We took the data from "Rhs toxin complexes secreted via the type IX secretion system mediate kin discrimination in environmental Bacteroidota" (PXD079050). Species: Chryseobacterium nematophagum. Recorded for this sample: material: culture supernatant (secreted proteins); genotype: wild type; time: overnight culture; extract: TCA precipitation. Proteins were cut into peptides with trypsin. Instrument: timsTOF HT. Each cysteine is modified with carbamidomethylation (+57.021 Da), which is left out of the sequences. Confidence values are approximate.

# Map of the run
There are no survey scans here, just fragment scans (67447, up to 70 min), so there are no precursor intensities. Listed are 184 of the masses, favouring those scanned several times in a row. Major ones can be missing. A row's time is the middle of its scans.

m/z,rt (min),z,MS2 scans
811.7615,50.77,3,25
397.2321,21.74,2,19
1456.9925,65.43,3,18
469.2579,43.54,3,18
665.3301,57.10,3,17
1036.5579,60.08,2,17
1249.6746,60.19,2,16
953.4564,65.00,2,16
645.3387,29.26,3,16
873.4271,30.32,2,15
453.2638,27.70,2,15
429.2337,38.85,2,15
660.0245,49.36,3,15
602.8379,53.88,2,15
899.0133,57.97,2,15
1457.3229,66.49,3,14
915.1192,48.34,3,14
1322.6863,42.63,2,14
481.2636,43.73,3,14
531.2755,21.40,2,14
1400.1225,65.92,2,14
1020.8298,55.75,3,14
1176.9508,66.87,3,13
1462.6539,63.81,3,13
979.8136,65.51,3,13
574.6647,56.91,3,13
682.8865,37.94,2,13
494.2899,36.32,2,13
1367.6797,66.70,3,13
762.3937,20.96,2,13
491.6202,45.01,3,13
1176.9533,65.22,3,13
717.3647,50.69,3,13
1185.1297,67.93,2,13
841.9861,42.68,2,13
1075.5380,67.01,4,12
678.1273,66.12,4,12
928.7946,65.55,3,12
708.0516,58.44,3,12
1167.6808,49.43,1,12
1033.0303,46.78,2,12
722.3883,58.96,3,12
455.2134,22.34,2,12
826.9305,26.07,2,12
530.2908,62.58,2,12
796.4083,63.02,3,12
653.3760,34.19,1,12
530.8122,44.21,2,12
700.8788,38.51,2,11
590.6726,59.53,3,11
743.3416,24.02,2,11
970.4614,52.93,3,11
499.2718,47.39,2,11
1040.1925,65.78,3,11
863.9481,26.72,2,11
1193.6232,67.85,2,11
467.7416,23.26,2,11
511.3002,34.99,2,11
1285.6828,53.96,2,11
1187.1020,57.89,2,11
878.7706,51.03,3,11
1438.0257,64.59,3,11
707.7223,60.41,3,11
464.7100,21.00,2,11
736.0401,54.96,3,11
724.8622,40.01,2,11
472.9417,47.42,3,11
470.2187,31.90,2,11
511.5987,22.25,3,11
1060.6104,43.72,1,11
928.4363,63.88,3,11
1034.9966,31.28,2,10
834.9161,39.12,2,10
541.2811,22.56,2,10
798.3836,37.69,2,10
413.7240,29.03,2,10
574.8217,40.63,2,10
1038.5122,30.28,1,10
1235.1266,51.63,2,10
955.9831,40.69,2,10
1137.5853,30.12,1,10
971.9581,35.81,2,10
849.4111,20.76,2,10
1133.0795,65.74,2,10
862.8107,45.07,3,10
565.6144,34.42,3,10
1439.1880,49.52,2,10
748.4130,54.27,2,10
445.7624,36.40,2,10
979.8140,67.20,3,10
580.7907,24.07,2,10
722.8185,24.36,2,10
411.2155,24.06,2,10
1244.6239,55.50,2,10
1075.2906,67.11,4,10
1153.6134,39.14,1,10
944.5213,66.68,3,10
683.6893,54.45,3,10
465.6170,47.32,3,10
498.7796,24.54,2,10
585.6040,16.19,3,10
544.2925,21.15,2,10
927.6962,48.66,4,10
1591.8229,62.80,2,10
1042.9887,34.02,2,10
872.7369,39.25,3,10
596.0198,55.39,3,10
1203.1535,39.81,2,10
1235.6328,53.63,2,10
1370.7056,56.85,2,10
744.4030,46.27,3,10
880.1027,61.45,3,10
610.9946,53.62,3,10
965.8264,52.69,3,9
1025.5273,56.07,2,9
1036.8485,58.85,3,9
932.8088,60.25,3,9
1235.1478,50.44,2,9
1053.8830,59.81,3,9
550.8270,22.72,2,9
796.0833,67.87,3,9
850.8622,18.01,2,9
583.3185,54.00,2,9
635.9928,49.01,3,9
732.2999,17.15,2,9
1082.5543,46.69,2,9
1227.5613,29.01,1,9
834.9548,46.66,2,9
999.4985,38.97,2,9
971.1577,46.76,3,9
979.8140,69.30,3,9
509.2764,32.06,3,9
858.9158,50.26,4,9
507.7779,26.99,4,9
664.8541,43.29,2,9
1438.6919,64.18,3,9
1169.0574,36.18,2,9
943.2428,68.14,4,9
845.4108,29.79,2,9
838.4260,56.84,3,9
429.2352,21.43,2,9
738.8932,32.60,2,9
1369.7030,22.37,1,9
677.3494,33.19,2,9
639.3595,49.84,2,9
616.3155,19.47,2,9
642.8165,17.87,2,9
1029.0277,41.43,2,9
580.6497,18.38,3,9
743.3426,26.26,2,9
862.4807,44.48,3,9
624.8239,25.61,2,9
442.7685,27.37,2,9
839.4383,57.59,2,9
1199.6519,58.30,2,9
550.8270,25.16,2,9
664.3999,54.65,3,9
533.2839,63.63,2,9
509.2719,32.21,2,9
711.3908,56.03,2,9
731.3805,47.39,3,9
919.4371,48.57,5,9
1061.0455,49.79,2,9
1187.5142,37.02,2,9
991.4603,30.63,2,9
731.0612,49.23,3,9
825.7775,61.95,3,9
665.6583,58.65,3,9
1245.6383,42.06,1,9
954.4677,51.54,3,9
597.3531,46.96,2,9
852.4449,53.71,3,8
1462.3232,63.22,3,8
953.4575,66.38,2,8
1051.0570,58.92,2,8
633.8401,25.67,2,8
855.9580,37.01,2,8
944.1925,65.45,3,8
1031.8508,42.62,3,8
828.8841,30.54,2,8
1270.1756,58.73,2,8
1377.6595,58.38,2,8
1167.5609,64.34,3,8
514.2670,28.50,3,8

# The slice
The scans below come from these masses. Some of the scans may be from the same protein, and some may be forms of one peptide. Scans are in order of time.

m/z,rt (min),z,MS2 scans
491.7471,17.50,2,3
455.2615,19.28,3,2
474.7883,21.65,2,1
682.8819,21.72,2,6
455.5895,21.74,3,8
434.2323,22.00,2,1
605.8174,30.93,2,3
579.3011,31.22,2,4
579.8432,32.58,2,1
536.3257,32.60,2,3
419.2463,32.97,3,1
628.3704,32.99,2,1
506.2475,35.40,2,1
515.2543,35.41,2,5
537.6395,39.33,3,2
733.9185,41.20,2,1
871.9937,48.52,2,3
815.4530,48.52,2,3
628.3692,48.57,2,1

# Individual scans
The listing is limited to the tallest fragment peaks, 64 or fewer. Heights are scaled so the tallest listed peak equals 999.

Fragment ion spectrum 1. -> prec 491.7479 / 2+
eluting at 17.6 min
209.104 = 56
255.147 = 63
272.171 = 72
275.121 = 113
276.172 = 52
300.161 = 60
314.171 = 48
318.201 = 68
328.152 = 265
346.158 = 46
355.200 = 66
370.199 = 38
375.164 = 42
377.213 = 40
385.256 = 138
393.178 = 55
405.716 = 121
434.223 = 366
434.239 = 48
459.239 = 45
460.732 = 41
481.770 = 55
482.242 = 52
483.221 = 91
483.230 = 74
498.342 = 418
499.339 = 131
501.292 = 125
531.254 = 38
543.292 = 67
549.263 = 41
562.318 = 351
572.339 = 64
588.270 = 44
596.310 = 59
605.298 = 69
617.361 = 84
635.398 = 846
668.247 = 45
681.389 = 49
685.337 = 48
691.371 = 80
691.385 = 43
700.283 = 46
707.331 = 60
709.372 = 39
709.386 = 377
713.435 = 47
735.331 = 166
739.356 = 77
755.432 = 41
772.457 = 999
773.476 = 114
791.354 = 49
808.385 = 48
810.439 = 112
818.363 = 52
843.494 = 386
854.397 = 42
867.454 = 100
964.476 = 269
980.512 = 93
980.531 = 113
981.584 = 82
Interpretation: N[Deamidated]GTFKGETK 99%
Protein: T9SS C-terminal target domain-containing protein (D1632_16740, A0A3M7L8S5)
Marked peaks:
y(4): 434.223
y(5) +K: 562.318
y(6) +F: 709.386
y(6)²⁺: 355.200
y(7) +T: 810.439
y(7)²⁺: 405.716
y(8) +G: 867.454
y(8)²⁺: 434.239
b(5): 549.263
b(7) +GE: 735.331
y(4)-NH3²⁺: 209.104
y(6)-H2O: 691.371
b(5)-H2O: 531.254
b(6)-H2O: 588.270
b(8)-H2O: 818.363
a(7): 707.331
precursor-NH3²⁺: 483.230

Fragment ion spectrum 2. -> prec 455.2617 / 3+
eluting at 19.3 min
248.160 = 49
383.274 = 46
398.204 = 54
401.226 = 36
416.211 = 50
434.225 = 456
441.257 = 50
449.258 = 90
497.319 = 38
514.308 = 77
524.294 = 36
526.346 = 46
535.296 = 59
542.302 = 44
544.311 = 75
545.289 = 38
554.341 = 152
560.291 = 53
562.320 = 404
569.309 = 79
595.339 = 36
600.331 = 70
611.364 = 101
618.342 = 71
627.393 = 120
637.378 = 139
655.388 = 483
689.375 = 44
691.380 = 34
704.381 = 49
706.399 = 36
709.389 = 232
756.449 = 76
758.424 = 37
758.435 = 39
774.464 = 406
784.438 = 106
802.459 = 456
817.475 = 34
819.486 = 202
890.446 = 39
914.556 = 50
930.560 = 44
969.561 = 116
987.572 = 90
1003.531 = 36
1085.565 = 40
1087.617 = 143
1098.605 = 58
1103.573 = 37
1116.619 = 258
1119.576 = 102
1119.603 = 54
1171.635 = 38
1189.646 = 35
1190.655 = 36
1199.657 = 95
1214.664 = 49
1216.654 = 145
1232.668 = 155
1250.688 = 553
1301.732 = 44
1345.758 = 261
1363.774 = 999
Relative to scan 1, the neutral mass is about 381.28 Da heavier. Recurring here: that scan's y(4), y(5) and y(6). Shifted by that mass: that scan's b(5) to 930.560 (b(8) here), b(7) to 1116.619 (b(10) here).
Interpretation: LLRNGTFKGETK 99%
Protein: T9SS C-terminal target domain-containing protein (D1632_16740, A0A3M7L8S5)
Marked peaks:
y(2) +TK: 248.160
y(4) +GE: 434.225
y(5) +K: 562.320
y(6) +F: 709.389
y(10)²⁺: 569.309
y(11) +L: 1250.688
b(3) +LLR: 383.274
b(4) +N: 497.319
b(5) +G: 554.341
b(6) +T: 655.388
b(7) +F: 802.459
b(8) +K: 930.560
b(9) +G: 987.572
b(10) +E: 1116.619
y(4)-H2O: 416.211
y(5)-H2O: 544.311
y(5)-NH3: 545.289
y(6)-H2O: 691.380
y(10)-H2O: 1119.603
y(11)-H2O: 1232.668
b(6)-H2O: 637.378
b(7)-H2O: 784.438
b(9)-H2O: 969.561
b(10)-H2O: 1098.605
b(11)-H2O: 1199.657
b(11)-H2O²⁺: 600.331
a(5): 526.346
a(6): 627.393
a(7): 774.464
precursor-H2O³⁺: 449.258
precursor: 1363.774
internal LRNG: 441.257

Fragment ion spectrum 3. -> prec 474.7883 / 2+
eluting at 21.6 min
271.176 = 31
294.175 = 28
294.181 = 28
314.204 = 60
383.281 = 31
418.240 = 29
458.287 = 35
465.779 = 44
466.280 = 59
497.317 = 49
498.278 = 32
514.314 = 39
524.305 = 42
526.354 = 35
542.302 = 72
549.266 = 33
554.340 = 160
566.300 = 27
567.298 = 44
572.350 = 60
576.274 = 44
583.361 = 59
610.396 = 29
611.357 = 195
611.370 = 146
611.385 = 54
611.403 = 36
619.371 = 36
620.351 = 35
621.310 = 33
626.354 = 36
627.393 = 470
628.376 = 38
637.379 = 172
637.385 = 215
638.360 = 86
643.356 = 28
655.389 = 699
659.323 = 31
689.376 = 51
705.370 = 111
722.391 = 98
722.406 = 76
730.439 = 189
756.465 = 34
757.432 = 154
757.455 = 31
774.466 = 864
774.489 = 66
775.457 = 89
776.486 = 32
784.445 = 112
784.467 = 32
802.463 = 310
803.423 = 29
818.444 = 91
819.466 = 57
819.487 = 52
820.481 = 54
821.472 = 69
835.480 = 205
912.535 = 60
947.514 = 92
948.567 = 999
Against scan 2, this peptide measures about 415.20 Da lighter. The peaks in common include that scan's b(3), b(4), b(5), b(6) and b(7). Shifted by that mass: that scan's y(6) to 294.181 (y(2) here), y(11) to 835.480 (y(7) here).
Interpretation: LLRNGTFK 99%
Protein: T9SS C-terminal target domain-containing protein (D1632_16740, A0A3M7L8S5)
Marked peaks:
y(2) +FK: 294.181
y(5) +NGT: 566.300
y(6) +R: 722.391
y(7) +L: 835.480
y(7)²⁺: 418.240
b(3) +LLR: 383.281
b(4) +N: 497.317
b(5) +G: 554.340
b(6) +T: 655.389
b(7) +F: 802.463
y(5)-NH3: 549.266
y(6)-NH3: 705.370
y(7)-NH3: 818.444
b(6)-H2O: 637.379
b(6)-NH3: 638.360
b(7)-H2O: 784.445
a(6): 627.393
a(7): 774.466
precursor-H2O²⁺: 465.779
precursor-NH3²⁺: 466.280
precursor: 948.567

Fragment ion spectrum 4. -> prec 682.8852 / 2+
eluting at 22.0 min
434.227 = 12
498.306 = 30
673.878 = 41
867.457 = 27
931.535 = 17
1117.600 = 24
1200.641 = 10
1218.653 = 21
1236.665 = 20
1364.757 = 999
Compared with scan 2, the neutral mass is about 0.99 Da heavier. Recurring here: that scan's y(4). Moved by the same mass: scan 2's b(4) to 498.306, b(8) to 931.535, b(10) to 1117.600.
Interpretation: LLRN[Deamidated]GTFKGETK 90%
Protein: T9SS C-terminal target domain-containing protein (D1632_16740, A0A3M7L8S5)
Marked peaks:
y(4): 434.227
y(8): 867.457
b(4): 498.306
b(8): 931.535
b(10) +GE: 1117.600
b(11) +T: 1218.653
b(11)-H2O: 1200.641
precursor-H2O²⁺: 673.878
precursor: 1364.757

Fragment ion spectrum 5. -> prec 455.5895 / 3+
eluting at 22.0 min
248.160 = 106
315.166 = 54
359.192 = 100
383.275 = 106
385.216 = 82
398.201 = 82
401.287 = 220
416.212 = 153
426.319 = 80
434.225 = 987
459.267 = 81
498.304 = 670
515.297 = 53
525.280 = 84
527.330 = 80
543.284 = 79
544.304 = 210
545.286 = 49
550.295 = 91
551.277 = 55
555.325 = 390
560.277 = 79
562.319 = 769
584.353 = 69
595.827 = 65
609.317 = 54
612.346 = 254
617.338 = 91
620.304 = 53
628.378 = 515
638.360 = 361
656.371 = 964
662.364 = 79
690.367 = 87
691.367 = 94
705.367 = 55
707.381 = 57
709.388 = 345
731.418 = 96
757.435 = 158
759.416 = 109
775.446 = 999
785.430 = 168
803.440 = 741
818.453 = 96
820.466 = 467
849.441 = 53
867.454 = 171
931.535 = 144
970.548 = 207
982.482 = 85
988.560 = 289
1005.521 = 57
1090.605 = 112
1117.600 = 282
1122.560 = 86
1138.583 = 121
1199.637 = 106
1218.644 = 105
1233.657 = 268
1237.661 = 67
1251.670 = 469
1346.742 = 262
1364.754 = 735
The same neutral mass as scan 4, in a different charge state and at about the same time. Shared peaks include that scan's b(4), b(8), b(10), b(11), y(4) and y(8).
Interpretation: LLRN[Deamidated]GTFKGETK 99%
Protein: T9SS C-terminal target domain-containing protein (D1632_16740, A0A3M7L8S5)
Marked peaks:
y(2) +TK: 248.160
y(4) +GE: 434.225
y(5) +K: 562.319
y(6) +F: 709.388
y(8) +GT: 867.454
y(9) +N[Deamidated]: 982.482
y(10) +R: 1138.583
y(11) +L: 1251.670
b(3) +LLR: 383.275
b(4) +N[Deamidated]: 498.304
b(5) +G: 555.325
b(6) +T: 656.371
b(7) +F: 803.440
b(8) +K: 931.535
b(9) +G: 988.560
b(10) +E: 1117.600
b(11) +T: 1218.644
y(3)-H2O: 359.192
y(4)-H2O: 416.212
y(5)-H2O: 544.304
y(8)-H2O: 849.441
y(11)-H2O: 1233.657
y(11)-H2O²⁺: 617.338
b(6)-H2O: 638.360
b(7)-H2O: 785.430
b(9)-H2O: 970.548
b(10)-H2O²⁺: 550.295
a(5): 527.330
a(6): 628.378
a(7): 775.446
precursor: 1364.754
internal KGE: 315.166
internal LRN[Deamidated]: 385.216

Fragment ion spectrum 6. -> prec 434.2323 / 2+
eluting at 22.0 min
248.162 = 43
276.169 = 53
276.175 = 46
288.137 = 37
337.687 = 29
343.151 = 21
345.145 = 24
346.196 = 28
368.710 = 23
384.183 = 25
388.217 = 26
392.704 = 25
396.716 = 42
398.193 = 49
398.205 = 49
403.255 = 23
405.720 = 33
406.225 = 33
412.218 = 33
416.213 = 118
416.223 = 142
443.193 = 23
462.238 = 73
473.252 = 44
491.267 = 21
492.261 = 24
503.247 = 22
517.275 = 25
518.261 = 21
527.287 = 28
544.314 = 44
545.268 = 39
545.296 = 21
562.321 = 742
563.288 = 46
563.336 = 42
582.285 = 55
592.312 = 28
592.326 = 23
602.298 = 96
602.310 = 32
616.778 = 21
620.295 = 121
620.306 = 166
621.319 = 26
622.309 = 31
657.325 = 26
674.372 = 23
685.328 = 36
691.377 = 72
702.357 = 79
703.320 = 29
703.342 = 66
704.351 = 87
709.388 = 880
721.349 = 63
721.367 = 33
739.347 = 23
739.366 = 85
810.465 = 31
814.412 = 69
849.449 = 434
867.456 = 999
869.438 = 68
Against scan 2, this peptide measures about 496.31 Da lighter. Shared peaks include scan 2's y(2), y(5) and y(6). Moved by the same mass: scan 2's b(9) to 491.267 (b(5) here), b(10) to 620.306 (b(6) here).
Interpretation: GTFKGETK 99%
Protein: T9SS C-terminal target domain-containing protein (D1632_16740, A0A3M7L8S5)
Marked peaks:
y(2) +TK: 248.162
y(5) +KGE: 562.321
y(6) +F: 709.388
y(7)²⁺ +T: 405.720
b(5): 491.267
b(6) +E: 620.306
b(7) +T: 721.349
y(4)-H2O: 416.213
y(5)-H2O: 544.314
y(5)-NH3: 545.296
y(6)-H2O: 691.377
y(6)-H2O²⁺: 346.196
y(7)-H2O²⁺: 396.716
b(3)-H2O: 288.137
b(4)-H2O: 416.223
b(5)-H2O: 473.252
b(6)-H2O: 602.298
b(7)-H2O: 703.342
a(6): 592.312
precursor: 867.456
internal FK: 276.169
internal FKGE: 462.238
y(7)²⁺ M+1: 406.225

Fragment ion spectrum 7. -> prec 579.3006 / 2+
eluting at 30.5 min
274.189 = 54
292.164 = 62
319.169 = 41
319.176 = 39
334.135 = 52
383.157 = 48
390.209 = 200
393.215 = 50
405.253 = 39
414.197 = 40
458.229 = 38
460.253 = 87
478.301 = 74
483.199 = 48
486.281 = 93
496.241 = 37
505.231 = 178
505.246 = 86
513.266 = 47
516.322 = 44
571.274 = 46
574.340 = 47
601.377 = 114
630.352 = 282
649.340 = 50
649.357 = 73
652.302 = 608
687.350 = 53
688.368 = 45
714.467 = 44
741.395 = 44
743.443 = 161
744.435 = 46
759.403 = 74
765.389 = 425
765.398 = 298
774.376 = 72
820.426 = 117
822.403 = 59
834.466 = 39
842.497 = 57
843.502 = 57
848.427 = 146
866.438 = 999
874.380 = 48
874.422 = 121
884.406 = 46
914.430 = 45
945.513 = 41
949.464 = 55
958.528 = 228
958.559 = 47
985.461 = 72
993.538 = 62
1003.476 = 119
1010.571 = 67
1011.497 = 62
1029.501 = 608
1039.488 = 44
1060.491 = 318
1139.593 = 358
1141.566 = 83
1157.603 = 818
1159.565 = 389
Interpretation: KYTLFDASGR 99%
Protein: T9SS C-terminal target domain-containing protein (D1632_16740, A0A3M7L8S5)
Marked peaks:
y(3) +SGR: 319.169
y(4) +A: 390.209
y(5) +D: 505.231
y(6) +F: 652.302
y(7) +L: 765.389
y(8) +T: 866.438
y(9) +Y: 1029.501
b(2) +KY: 292.164
b(3) +T: 393.215
y(8)-H2O: 848.427
y(9)-H2O: 1011.497
b(7)-NH3: 822.403

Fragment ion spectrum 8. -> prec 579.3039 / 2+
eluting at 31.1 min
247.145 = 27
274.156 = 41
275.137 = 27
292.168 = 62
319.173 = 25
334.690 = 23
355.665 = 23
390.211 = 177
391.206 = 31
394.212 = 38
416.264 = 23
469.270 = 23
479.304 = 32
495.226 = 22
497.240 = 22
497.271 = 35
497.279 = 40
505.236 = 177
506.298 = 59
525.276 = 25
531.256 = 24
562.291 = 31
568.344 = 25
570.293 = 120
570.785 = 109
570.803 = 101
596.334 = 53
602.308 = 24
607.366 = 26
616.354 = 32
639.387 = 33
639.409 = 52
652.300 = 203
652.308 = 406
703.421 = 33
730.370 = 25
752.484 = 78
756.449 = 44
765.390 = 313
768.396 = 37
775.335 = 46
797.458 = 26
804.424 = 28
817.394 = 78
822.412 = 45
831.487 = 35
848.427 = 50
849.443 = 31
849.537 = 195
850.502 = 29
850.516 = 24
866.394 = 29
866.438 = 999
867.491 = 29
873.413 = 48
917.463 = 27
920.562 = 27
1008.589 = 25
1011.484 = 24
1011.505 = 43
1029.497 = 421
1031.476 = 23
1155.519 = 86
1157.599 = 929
Same precursor as scan 7. The peaks in common include scan 7's b(2), y(3), y(4), y(5), y(6), y(7), y(8) and y(9).
Interpretation: KYTLFDASGR 99%
Protein: T9SS C-terminal target domain-containing protein (D1632_16740, A0A3M7L8S5)
Marked peaks:
y(3) +SGR: 319.173
y(4) +A: 390.211
y(5) +D: 505.236
y(6) +F: 652.308
y(7) +L: 765.390
y(8) +T: 866.438
y(9) +Y: 1029.497
b(2) +KY: 292.168
b(4) +TL: 506.298
b(6) +FD: 768.396
y(8)-H2O: 848.427
y(9)-H2O: 1011.484
b(2)-H2O: 274.156
b(2)-NH3: 275.137
b(7)-NH3: 822.412
precursor-H2O²⁺: 570.293
precursor-NH3²⁺: 570.785
precursor: 1157.599

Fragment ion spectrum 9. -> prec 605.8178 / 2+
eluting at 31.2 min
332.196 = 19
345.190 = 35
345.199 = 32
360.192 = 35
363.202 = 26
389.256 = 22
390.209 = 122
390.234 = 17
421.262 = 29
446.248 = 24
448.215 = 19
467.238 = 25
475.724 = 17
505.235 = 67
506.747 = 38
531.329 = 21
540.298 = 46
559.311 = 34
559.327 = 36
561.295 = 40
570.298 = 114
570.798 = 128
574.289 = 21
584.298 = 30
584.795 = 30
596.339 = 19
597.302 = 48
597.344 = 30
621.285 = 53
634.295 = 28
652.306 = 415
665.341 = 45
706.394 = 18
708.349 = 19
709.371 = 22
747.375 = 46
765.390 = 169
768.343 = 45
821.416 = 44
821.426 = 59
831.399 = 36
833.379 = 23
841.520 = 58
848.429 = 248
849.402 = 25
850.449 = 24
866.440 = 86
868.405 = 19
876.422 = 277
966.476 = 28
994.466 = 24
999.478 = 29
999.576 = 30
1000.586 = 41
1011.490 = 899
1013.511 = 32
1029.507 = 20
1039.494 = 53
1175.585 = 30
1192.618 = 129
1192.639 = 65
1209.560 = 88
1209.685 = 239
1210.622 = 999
Relative to scan 8, this peptide measures about 53.03 Da heavier. Shared peaks include that scan's y(4), y(5), y(6) and y(7). Shifted by that mass: scan 8's b(4) to 559.327 (b(5) here), b(6) to 821.416 (b(7) here).
Interpretation: AKYT[Dehydrated]LFDASGR 90%
Protein: T9SS C-terminal target domain-containing protein (D1632_16740, A0A3M7L8S5)
Marked peaks:
y(4): 390.209
y(5) +D: 505.235
y(6) +F: 652.306
y(7) +L: 765.390
y(8) +T[Dehydrated]: 848.429
y(9) +Y: 1011.490
y(10)²⁺ +K: 570.298
b(3) +AKY: 363.202
b(4) +T[Dehydrated]: 446.248
b(5) +L: 559.327
b(6) +F: 706.394
b(7) +D: 821.416
y(6)-H2O: 634.295
y(7)-H2O: 747.375
y(8)-NH3: 831.399
y(9)-NH3: 994.466
y(10)-H2O²⁺: 561.295
b(3)-H2O: 345.190
a(5): 531.329
precursor-NH3²⁺: 597.302
precursor: 1210.622
internal YT[Dehydrated]L: 360.192
y(10)²⁺ M+1: 570.798

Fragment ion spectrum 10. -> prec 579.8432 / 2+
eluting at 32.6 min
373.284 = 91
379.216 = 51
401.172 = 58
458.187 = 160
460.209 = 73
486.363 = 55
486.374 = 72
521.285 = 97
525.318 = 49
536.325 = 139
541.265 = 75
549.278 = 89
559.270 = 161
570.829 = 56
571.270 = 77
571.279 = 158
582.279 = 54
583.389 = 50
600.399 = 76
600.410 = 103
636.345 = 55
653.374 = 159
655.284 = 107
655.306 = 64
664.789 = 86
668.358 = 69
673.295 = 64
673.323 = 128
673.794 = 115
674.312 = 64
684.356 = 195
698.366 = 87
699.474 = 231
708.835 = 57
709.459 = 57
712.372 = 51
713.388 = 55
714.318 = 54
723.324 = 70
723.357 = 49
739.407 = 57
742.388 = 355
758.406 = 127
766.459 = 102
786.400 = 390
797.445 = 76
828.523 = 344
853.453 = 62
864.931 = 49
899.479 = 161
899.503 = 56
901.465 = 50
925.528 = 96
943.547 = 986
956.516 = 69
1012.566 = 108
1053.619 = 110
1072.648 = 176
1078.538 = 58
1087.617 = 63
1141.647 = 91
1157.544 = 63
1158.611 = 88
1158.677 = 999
Interpretation: SKDEVNILLK 99%
Protein: T9SS C-terminal target domain-containing protein (D1632_16740, A0A3M7L8S5)
Marked peaks:
y(3) +LLK: 373.284
y(4) +I: 486.363
y(5) +N: 600.410
y(6) +V: 699.474
y(7) +E: 828.523
y(8) +D: 943.547
y(9)²⁺ +K: 536.325
b(4): 460.209
b(5) +V: 559.270
b(6) +N: 673.323
b(7) +I: 786.400
b(8) +L: 899.479
b(9) +L: 1012.566
y(5)-NH3: 583.389
y(8)-H2O: 925.528
y(9)-H2O: 1053.619
b(5)-H2O: 541.265
b(6)-H2O: 655.306
a(7): 758.406
precursor-H2O²⁺: 570.829
precursor: 1158.677
internal DEVN: 458.187

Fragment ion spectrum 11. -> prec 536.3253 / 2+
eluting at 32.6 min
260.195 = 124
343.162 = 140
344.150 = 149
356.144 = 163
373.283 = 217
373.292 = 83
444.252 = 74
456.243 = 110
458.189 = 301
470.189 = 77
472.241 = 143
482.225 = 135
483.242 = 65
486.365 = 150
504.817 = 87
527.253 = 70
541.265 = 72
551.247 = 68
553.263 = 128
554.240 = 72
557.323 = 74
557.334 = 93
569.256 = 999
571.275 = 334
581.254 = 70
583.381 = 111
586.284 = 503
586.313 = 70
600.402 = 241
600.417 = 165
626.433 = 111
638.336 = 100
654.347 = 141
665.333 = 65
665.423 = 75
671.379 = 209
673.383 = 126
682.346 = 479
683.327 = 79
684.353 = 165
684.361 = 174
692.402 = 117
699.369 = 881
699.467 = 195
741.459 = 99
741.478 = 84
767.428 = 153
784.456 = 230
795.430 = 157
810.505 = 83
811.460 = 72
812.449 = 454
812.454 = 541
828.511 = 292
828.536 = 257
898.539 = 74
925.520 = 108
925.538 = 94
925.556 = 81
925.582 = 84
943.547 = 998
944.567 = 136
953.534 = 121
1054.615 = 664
Compared with scan 10, this peptide measures about 87.04 Da lighter. Recurring here: that scan's y(3), y(4), y(5), y(6), y(7) and y(8). Shifted by that mass: that scan's b(5) to 472.241 (b(4) here), b(6) to 586.284 (b(5) here), b(7) to 699.369 (b(6) here), b(8) to 812.449 (b(7) here), b(9) to 925.538 (b(8) here).
Interpretation: KDEVNILLK 99%
Protein: T9SS C-terminal target domain-containing protein (D1632_16740, A0A3M7L8S5)
Marked peaks:
y(2) +LK: 260.195
y(3) +L: 373.283
y(4) +I: 486.365
y(5) +N: 600.402
y(6) +V: 699.467
y(7) +E: 828.511
y(8) +D: 943.547
b(4): 472.241
b(5) +N: 586.284
b(6) +I: 699.369
b(7) +L: 812.449
b(8) +L: 925.538
y(5)-NH3: 583.381
y(7)-H2O: 810.505
b(3)-NH3: 356.144
b(5)-NH3: 569.256
b(6)-NH3: 682.346
b(7)-NH3: 795.430
a(7): 784.456
internal EVN: 343.162
internal EVNI: 456.243
internal DEVN: 458.189

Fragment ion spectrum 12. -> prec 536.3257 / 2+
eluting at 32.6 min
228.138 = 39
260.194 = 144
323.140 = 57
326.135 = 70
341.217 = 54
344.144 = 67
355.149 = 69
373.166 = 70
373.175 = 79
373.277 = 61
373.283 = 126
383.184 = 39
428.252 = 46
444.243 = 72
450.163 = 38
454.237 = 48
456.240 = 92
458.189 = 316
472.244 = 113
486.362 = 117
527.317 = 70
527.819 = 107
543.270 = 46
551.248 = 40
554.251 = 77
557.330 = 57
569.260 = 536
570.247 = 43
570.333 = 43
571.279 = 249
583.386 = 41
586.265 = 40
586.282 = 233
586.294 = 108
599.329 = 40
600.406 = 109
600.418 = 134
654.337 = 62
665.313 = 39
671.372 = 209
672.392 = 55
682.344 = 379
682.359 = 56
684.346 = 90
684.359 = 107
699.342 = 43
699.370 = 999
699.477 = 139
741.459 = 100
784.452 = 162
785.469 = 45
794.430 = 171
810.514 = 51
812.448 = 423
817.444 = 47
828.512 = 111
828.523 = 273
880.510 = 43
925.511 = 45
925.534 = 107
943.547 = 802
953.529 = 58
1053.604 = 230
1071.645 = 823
Same precursor as scan 11 and at about the same time. Recurring here: that scan's b(8), y(2), y(3), y(4), y(5), y(6), y(7) and y(8).
Interpretation: KDEVNILLK 99%
Protein: T9SS C-terminal target domain-containing protein (D1632_16740, A0A3M7L8S5)
Marked peaks:
y(2) +LK: 260.194
y(3) +L: 373.283
y(4) +I: 486.362
y(5) +N: 600.406
y(6) +V: 699.477
y(7) +E: 828.523
y(8) +D: 943.547
b(3) +KDE: 373.175
b(4) +V: 472.244
b(5) +N: 586.282
b(6) +I: 699.370
b(7) +L: 812.448
b(8) +L: 925.534
y(5)-NH3: 583.386
y(7)-H2O: 810.514
b(4)-H2O: 454.237
b(5)-NH3: 569.260
b(6)-NH3: 682.344
b(7)-H2O: 794.430
a(4): 444.243
a(6): 671.372
a(7): 784.452
precursor-H2O²⁺: 527.317
precursor-NH3²⁺: 527.819
precursor: 1071.645
internal DEV-H2O: 326.135
internal NIL: 341.217
internal DEV: 344.144
internal DEVN: 458.189

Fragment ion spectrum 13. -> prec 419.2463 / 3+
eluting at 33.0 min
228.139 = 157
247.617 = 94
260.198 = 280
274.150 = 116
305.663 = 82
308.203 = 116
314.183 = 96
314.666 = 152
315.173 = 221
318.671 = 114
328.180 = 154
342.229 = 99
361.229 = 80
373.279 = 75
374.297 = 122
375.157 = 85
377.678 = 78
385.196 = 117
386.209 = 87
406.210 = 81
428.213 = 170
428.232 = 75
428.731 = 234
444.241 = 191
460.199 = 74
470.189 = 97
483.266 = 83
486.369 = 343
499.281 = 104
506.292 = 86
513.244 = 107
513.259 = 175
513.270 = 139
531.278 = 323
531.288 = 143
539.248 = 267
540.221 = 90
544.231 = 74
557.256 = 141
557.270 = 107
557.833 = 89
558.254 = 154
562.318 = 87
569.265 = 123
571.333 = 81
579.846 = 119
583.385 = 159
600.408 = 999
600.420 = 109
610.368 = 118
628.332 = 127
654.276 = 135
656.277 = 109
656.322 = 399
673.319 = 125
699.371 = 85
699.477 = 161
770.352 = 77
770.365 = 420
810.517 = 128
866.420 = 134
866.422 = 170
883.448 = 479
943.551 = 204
Relative to scan 10, this peptide measures about 97.05 Da heavier. The peaks in common include scan 10's y(3), y(4), y(5), y(6) and y(8). Shifted by that mass: that scan's b(4) to 557.256 (b(5) here), b(5) to 656.322 (b(6) here), b(6) to 770.365 (b(7) here), b(7) to 883.448 (b(8) here).
Interpretation: PSKDEVNILLK 99%
Protein: T9SS C-terminal target domain-containing protein (D1632_16740, A0A3M7L8S5)
Marked peaks:
y(2) +LK: 260.198
y(3) +L: 373.279
y(4) +I: 486.369
y(5) +N: 600.408
y(6) +V: 699.477
y(8) +DE: 943.551
y(10)²⁺ +SK: 579.846
b(4): 428.213
b(5) +E: 557.256
b(6) +V: 656.322
b(7) +N: 770.365
b(8) +I: 883.448
y(5)-NH3: 583.385
y(7)-H2O: 810.517
y(10)-NH3²⁺: 571.333
b(5)-H2O: 539.248
b(5)-NH3: 540.221
b(8)-NH3: 866.422
a(6): 628.332

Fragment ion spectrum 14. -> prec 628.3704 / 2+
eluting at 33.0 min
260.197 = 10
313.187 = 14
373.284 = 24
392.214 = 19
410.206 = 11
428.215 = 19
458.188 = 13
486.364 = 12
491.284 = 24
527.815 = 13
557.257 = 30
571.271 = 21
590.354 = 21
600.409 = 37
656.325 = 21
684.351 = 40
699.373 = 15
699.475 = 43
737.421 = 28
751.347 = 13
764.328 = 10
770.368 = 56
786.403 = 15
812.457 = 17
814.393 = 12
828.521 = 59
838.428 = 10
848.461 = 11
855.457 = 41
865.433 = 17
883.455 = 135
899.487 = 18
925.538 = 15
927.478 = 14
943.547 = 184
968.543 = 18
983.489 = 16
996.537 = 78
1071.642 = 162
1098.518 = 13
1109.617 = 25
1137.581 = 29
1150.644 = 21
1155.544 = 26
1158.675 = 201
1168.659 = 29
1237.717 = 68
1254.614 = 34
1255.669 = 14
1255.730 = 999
Same neutral mass as scan 13, in a different charge state and at about the same time. Recurring here: that scan's b(7), b(8), y(2), y(3), y(4), y(5), y(6) and y(8).
Interpretation: PSKDEVNILLK 99%
Protein: T9SS C-terminal target domain-containing protein (D1632_16740, A0A3M7L8S5)
Marked peaks:
y(2) +LK: 260.197
y(3) +L: 373.284
y(4) +I: 486.364
y(5) +N: 600.409
y(6) +V: 699.475
y(7) +E: 828.521
y(8) +D: 943.547
y(9) +K: 1071.642
y(10) +S: 1158.675
b(3) +PSK: 313.187
b(4) +D: 428.215
b(5) +E: 557.257
b(6) +V: 656.325
b(7) +N: 770.368
b(8) +I: 883.455
b(9) +L: 996.537
b(10) +L: 1109.617
y(8)-H2O: 925.538
y(9)-NH3²⁺: 527.815
b(4)-H2O: 410.206
a(8): 855.457
a(9): 968.543
precursor: 1255.730
internal DEVN: 458.188

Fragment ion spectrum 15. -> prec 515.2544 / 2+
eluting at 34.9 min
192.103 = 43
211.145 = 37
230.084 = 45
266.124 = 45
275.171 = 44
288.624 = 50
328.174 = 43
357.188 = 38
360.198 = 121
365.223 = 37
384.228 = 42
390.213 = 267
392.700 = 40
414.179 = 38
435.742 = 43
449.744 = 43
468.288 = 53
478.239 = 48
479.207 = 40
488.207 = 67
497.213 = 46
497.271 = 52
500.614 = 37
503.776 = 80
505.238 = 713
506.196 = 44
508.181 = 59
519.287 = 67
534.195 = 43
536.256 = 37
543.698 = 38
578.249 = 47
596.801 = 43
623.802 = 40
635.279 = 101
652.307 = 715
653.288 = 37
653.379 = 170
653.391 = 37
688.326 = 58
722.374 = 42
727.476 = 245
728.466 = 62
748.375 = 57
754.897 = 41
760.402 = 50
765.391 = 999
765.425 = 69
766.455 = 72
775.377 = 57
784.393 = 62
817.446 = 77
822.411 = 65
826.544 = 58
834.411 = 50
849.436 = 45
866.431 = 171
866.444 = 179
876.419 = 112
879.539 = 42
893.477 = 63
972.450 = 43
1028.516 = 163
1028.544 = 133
Against scan 7, the neutral mass is about 128.09 Da lighter. Shared peaks include scan 7's y(4), y(5), y(6), y(7) and y(8).
Interpretation: YTLFDASGR 99%
Protein: T9SS C-terminal target domain-containing protein (D1632_16740, A0A3M7L8S5)
Marked peaks:
y(4): 390.213
y(5) +D: 505.238
y(6) +F: 652.307
y(7) +L: 765.391
y(8) +T: 866.431
y(5)-NH3: 488.207
y(6)-NH3: 635.279

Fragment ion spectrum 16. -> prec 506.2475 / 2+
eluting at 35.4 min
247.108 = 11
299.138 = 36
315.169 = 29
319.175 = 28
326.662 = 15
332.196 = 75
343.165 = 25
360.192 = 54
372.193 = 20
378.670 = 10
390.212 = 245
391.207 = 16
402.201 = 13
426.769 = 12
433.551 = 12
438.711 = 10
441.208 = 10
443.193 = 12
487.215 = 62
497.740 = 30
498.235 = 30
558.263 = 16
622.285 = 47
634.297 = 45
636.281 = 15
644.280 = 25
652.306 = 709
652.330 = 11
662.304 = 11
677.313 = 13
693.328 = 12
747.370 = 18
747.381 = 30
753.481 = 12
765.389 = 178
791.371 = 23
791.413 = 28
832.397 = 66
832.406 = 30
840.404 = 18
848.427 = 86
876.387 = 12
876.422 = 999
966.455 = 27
Against scan 15, this peptide measures about 18.01 Da lighter. The peaks in common include that scan's y(4), y(6) and y(7). Shifted by that mass: scan 15's y(8) to 848.427.
Interpretation: YT[Dehydrated]LFDASGR 90%
Protein: T9SS C-terminal target domain-containing protein (D1632_16740, A0A3M7L8S5)
Marked peaks:
y(3) +SGR: 319.175
y(4) +A: 390.212
y(6) +FD: 652.306
y(6)²⁺: 326.662
y(7) +L: 765.389
y(8) +T[Dehydrated]: 848.427
b(2) +YT[Dehydrated]: 247.108
b(3) +L: 360.192
b(5) +FD: 622.285
b(6) +A: 693.328
y(4)-H2O: 372.193
y(6)-H2O: 634.297
y(7)-H2O: 747.381
a(3): 332.196
precursor-NH3²⁺: 497.740

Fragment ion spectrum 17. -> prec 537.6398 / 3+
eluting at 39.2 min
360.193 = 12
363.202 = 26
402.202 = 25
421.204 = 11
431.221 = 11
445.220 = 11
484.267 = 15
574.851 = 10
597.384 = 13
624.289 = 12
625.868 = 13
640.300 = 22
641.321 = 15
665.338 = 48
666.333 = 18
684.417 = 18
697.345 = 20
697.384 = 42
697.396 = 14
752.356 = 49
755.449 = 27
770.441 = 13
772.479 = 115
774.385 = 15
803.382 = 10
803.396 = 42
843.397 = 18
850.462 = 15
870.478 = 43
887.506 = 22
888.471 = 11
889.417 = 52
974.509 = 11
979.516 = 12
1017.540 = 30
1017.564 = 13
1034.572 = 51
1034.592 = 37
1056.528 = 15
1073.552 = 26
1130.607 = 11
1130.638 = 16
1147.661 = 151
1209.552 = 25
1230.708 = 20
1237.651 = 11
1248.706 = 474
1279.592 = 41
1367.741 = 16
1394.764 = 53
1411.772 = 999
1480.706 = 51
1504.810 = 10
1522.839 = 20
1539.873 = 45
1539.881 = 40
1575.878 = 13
Compared with scan 9, this peptide measures about 400.28 Da heavier. Recurring here: that scan's b(3). Shifted by that mass, divided by the ion's charge: scan 9's y(8) to 1248.706 (y(11) here), y(9) to 1411.772 (y(12) here), y(10)²⁺ to 770.441 (y(13)²⁺ here).
Interpretation: AKYTLFDASGRLLR 99%
Protein: T9SS C-terminal target domain-containing protein (D1632_16740, A0A3M7L8S5)
Marked peaks:
y(7): 772.479
y(8) +D: 887.506
y(9) +F: 1034.572
y(10) +L: 1147.661
y(11) +T: 1248.706
y(12) +Y: 1411.772
y(13) +K: 1539.873
y(13)²⁺: 770.441
b(3) +AKY: 363.202
y(5)-NH3: 597.384
y(6)-NH3: 684.417
y(7)-NH3: 755.449
y(8)-NH3: 870.478
y(9)-NH3: 1017.540
y(10)-NH3: 1130.638
y(11)-H2O: 1230.708
y(12)-H2O²⁺: 697.384
y(13)-NH3: 1522.839

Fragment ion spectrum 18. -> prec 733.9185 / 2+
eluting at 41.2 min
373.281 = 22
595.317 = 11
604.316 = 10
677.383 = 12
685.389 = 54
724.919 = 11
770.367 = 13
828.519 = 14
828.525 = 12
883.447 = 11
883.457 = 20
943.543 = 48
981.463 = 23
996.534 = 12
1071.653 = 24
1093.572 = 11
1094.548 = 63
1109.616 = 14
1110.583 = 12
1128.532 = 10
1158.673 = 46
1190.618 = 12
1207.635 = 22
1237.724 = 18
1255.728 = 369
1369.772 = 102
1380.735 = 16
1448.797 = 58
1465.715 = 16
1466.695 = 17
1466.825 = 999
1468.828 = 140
Against scan 14, the neutral mass is about 211.10 Da heavier. Shared peaks include scan 14's y(3), y(7), y(8), y(9) and y(10). Shifted by that mass: that scan's b(7) to 981.463 (b(9) here), b(8) to 1094.548 (b(10) here), b(9) to 1207.635 (b(11) here).
Interpretation: PNPSKDEVNILLK 99%
Protein: T9SS C-terminal target domain-containing protein (D1632_16740, A0A3M7L8S5)
Marked peaks:
y(3) +LLK: 373.281
y(7): 828.519
y(8) +D: 943.543
y(9) +K: 1071.653
y(10) +S: 1158.673
y(11) +P: 1255.728
y(12) +N: 1369.772
y(12)²⁺: 685.389
b(9): 981.463
b(10) +I: 1094.548
b(11) +L: 1207.635
b(11)²⁺: 604.316
y(11)-H2O: 1237.724
b(11)-NH3: 1190.618
b(11)-H2O²⁺: 595.317
precursor: 1466.825

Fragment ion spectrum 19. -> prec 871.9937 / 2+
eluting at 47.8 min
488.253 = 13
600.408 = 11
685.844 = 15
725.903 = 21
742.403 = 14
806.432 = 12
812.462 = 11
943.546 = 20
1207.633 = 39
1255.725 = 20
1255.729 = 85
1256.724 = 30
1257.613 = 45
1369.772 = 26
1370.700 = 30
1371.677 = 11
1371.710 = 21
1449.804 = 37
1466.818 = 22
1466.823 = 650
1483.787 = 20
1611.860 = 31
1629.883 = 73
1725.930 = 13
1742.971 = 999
Relative to scan 18, the neutral mass is about 276.15 Da heavier. Shared peaks include scan 18's y(8), y(11) and y(12). Shifted by that mass, divided by the ion's charge: that scan's b(9) to 1257.613 (b(11) here), b(10) to 1370.700 (b(12) here), b(11) to 1483.787 (b(13) here), b(11)²⁺ to 742.403 (b(13)²⁺ here).
Interpretation: IYPNPSKDEVNILLK 99%
Protein: T9SS C-terminal target domain-containing protein (D1632_16740, A0A3M7L8S5)
Marked peaks:
y(5): 600.408
y(8) +DEV: 943.546
y(11) +PSK: 1255.725
y(12) +N: 1369.772
y(13) +P: 1466.823
y(14) +Y: 1629.883
b(4): 488.253
b(11): 1257.613
b(12) +I: 1370.700
b(12)²⁺: 685.844
b(13) +L: 1483.787
b(13)²⁺: 742.403
y(13)-NH3: 1449.804
y(14)-H2O: 1611.860
y(14)-H2O²⁺: 806.432
precursor: 1742.971
y(11) M+1: 1256.724
b(12) M+1: 1371.710

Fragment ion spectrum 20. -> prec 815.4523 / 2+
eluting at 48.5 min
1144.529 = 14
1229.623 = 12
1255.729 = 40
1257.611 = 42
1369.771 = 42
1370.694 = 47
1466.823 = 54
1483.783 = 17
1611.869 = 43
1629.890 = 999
Compared with scan 19, the neutral mass is about 113.08 Da lighter. Shared peaks include scan 19's y(11), y(12) and y(13). Moved by the same mass: scan 19's b(11) to 1144.529 (b(10) here), b(12) to 1257.611 (b(11) here), b(13) to 1370.694 (b(12) here).
Interpretation: YPNPSKDEVNILLK 99%
Protein: T9SS C-terminal target domain-containing protein (D1632_16740, A0A3M7L8S5)
Marked peaks:
y(11): 1255.729
y(12) +N: 1369.771
y(13) +P: 1466.823
b(10): 1144.529
b(11) +I: 1257.611
b(12) +L: 1370.694
b(13) +L: 1483.783
a(11): 1229.623
precursor: 1629.890

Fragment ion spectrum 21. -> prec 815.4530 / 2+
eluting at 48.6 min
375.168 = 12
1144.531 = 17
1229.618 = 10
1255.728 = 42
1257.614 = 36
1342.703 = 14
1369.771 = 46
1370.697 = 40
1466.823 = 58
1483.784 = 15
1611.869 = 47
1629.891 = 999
The same precursor as scan 20 and at about the same time. The peaks in common include that scan's b(10), b(11), b(12), b(13), y(11), y(12) and y(13).
Interpretation: YPNPSKDEVNILLK 99%
Protein: T9SS C-terminal target domain-containing protein (D1632_16740, A0A3M7L8S5)
Marked peaks:
y(11): 1255.728
y(12) +N: 1369.771
y(13) +P: 1466.823
b(3) +YPN: 375.168
b(10): 1144.531
b(11) +I: 1257.614
b(12) +L: 1370.697
b(13) +L: 1483.784
a(11): 1229.618
a(12): 1342.703
precursor: 1629.891

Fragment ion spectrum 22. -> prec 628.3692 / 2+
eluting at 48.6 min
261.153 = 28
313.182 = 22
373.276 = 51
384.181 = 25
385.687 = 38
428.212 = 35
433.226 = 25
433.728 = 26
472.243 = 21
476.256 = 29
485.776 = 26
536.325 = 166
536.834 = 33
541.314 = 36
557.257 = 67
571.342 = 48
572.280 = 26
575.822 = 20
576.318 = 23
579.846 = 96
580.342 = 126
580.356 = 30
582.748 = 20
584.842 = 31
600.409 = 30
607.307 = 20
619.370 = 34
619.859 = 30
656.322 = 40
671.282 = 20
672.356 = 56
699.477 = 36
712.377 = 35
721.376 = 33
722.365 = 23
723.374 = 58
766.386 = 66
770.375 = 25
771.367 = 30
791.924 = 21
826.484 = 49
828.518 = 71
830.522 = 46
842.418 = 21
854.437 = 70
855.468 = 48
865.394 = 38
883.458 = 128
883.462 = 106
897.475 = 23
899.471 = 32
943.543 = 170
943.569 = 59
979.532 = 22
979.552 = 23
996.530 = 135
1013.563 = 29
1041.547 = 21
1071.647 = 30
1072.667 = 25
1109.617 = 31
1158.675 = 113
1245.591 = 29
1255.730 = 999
The same precursor as scan 14, but 16 min later. Recurring here: that scan's b(10), y(3), y(5), y(6), y(7), y(8), y(9) and y(10).
Interpretation: PSKDEVNILLK 99%
Protein: T9SS C-terminal target domain-containing protein (D1632_16740, A0A3M7L8S5)
Marked peaks:
y(3) +LLK: 373.276
y(5) +NI: 600.409
y(6) +V: 699.477
y(7) +E: 828.518
y(8) +D: 943.543
y(9) +K: 1071.647
y(9)²⁺: 536.325
y(10) +S: 1158.675
y(10)²⁺: 579.846
b(3) +PSK: 313.182
b(4) +D: 428.212
b(5) +E: 557.257
b(6) +V: 656.322
b(7) +N: 770.375
b(7)²⁺: 385.687
b(8) +I: 883.458
b(9) +L: 996.530
b(10) +L: 1109.617
b(8)-H2O²⁺: 433.226
precursor-H2O²⁺: 619.370
precursor-NH3²⁺: 619.859
precursor: 1255.730
internal KDEV: 472.243
b(8)-H2O²⁺ M+1: 433.728
y(10)²⁺ M+1: 580.342

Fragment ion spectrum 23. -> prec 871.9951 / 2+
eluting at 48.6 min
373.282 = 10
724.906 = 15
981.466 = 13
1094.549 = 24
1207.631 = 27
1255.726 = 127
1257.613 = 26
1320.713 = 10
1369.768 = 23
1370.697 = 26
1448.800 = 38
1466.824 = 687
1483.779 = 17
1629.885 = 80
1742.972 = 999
Same precursor as scan 19. Recurring here: that scan's b(11), b(12), b(13), y(11), y(12), y(13) and y(14).
Interpretation: IYPNPSKDEVNILLK 99%
Protein: T9SS C-terminal target domain-containing protein (D1632_16740, A0A3M7L8S5)
Marked peaks:
y(3) +LLK: 373.282
y(11): 1255.726
y(12) +N: 1369.768
y(13) +P: 1466.824
y(14) +Y: 1629.885
b(11): 1257.613
b(12) +I: 1370.697
b(13) +L: 1483.779
y(13)-H2O: 1448.800
y(13)-H2O²⁺: 724.906
precursor: 1742.972

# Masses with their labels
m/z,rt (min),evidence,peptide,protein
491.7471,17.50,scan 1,N[Deamidated]GTFKGETK,T9SS C-terminal target domain-containing protein (A0A3M7L8S5)
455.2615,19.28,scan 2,LLRNGTFKGETK,T9SS C-terminal target domain-containing protein (A0A3M7L8S5)
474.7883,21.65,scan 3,LLRNGTFK,T9SS C-terminal target domain-containing protein (A0A3M7L8S5)
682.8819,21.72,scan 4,LLRN[Deamidated]GTFKGETK,T9SS C-terminal target domain-containing protein (A0A3M7L8S5)
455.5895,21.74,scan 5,LLRN[Deamidated]GTFKGETK,T9SS C-terminal target domain-containing protein (A0A3M7L8S5)
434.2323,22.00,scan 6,GTFKGETK,T9SS C-terminal target domain-containing protein (A0A3M7L8S5)
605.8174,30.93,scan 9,AKYT[Dehydrated]LFDASGR,T9SS C-terminal target domain-containing protein (A0A3M7L8S5)
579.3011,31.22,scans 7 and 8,KYTLFDASGR,T9SS C-terminal target domain-containing protein (A0A3M7L8S5)
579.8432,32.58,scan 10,SKDEVNILLK,T9SS C-terminal target domain-containing protein (A0A3M7L8S5)
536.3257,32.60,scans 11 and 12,KDEVNILLK,T9SS C-terminal target domain-containing protein (A0A3M7L8S5)
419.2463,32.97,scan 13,PSKDEVNILLK,T9SS C-terminal target domain-containing protein (A0A3M7L8S5)
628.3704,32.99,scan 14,PSKDEVNILLK,T9SS C-terminal target domain-containing protein (A0A3M7L8S5)
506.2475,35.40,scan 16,YT[Dehydrated]LFDASGR,T9SS C-terminal target domain-containing protein (A0A3M7L8S5)
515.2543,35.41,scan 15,YTLFDASGR,T9SS C-terminal target domain-containing protein (A0A3M7L8S5)
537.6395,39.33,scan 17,AKYTLFDASGRLLR,T9SS C-terminal target domain-containing protein (A0A3M7L8S5)
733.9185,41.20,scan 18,PNPSKDEVNILLK,T9SS C-terminal target domain-containing protein (A0A3M7L8S5)
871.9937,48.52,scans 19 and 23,IYPNPSKDEVNILLK,T9SS C-terminal target domain-containing protein (A0A3M7L8S5)
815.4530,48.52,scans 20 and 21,YPNPSKDEVNILLK,T9SS C-terminal target domain-containing protein (A0A3M7L8S5)
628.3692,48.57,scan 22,PSKDEVNILLK,T9SS C-terminal target domain-containing protein (A0A3M7L8S5)

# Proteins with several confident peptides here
- Scans 1, 2, 3, 4, 5, 6, 7, 8, 9, 10, 11, 12, 13, 14, 15, 16, 17, 18, 19, 20, 21, 22 and 23: 14 peptides of T9SS C-terminal target domain-containing protein (D1632_16740, A0A3M7L8S5). These scans cover residues 659-673 and 679-701 of its 732 residues.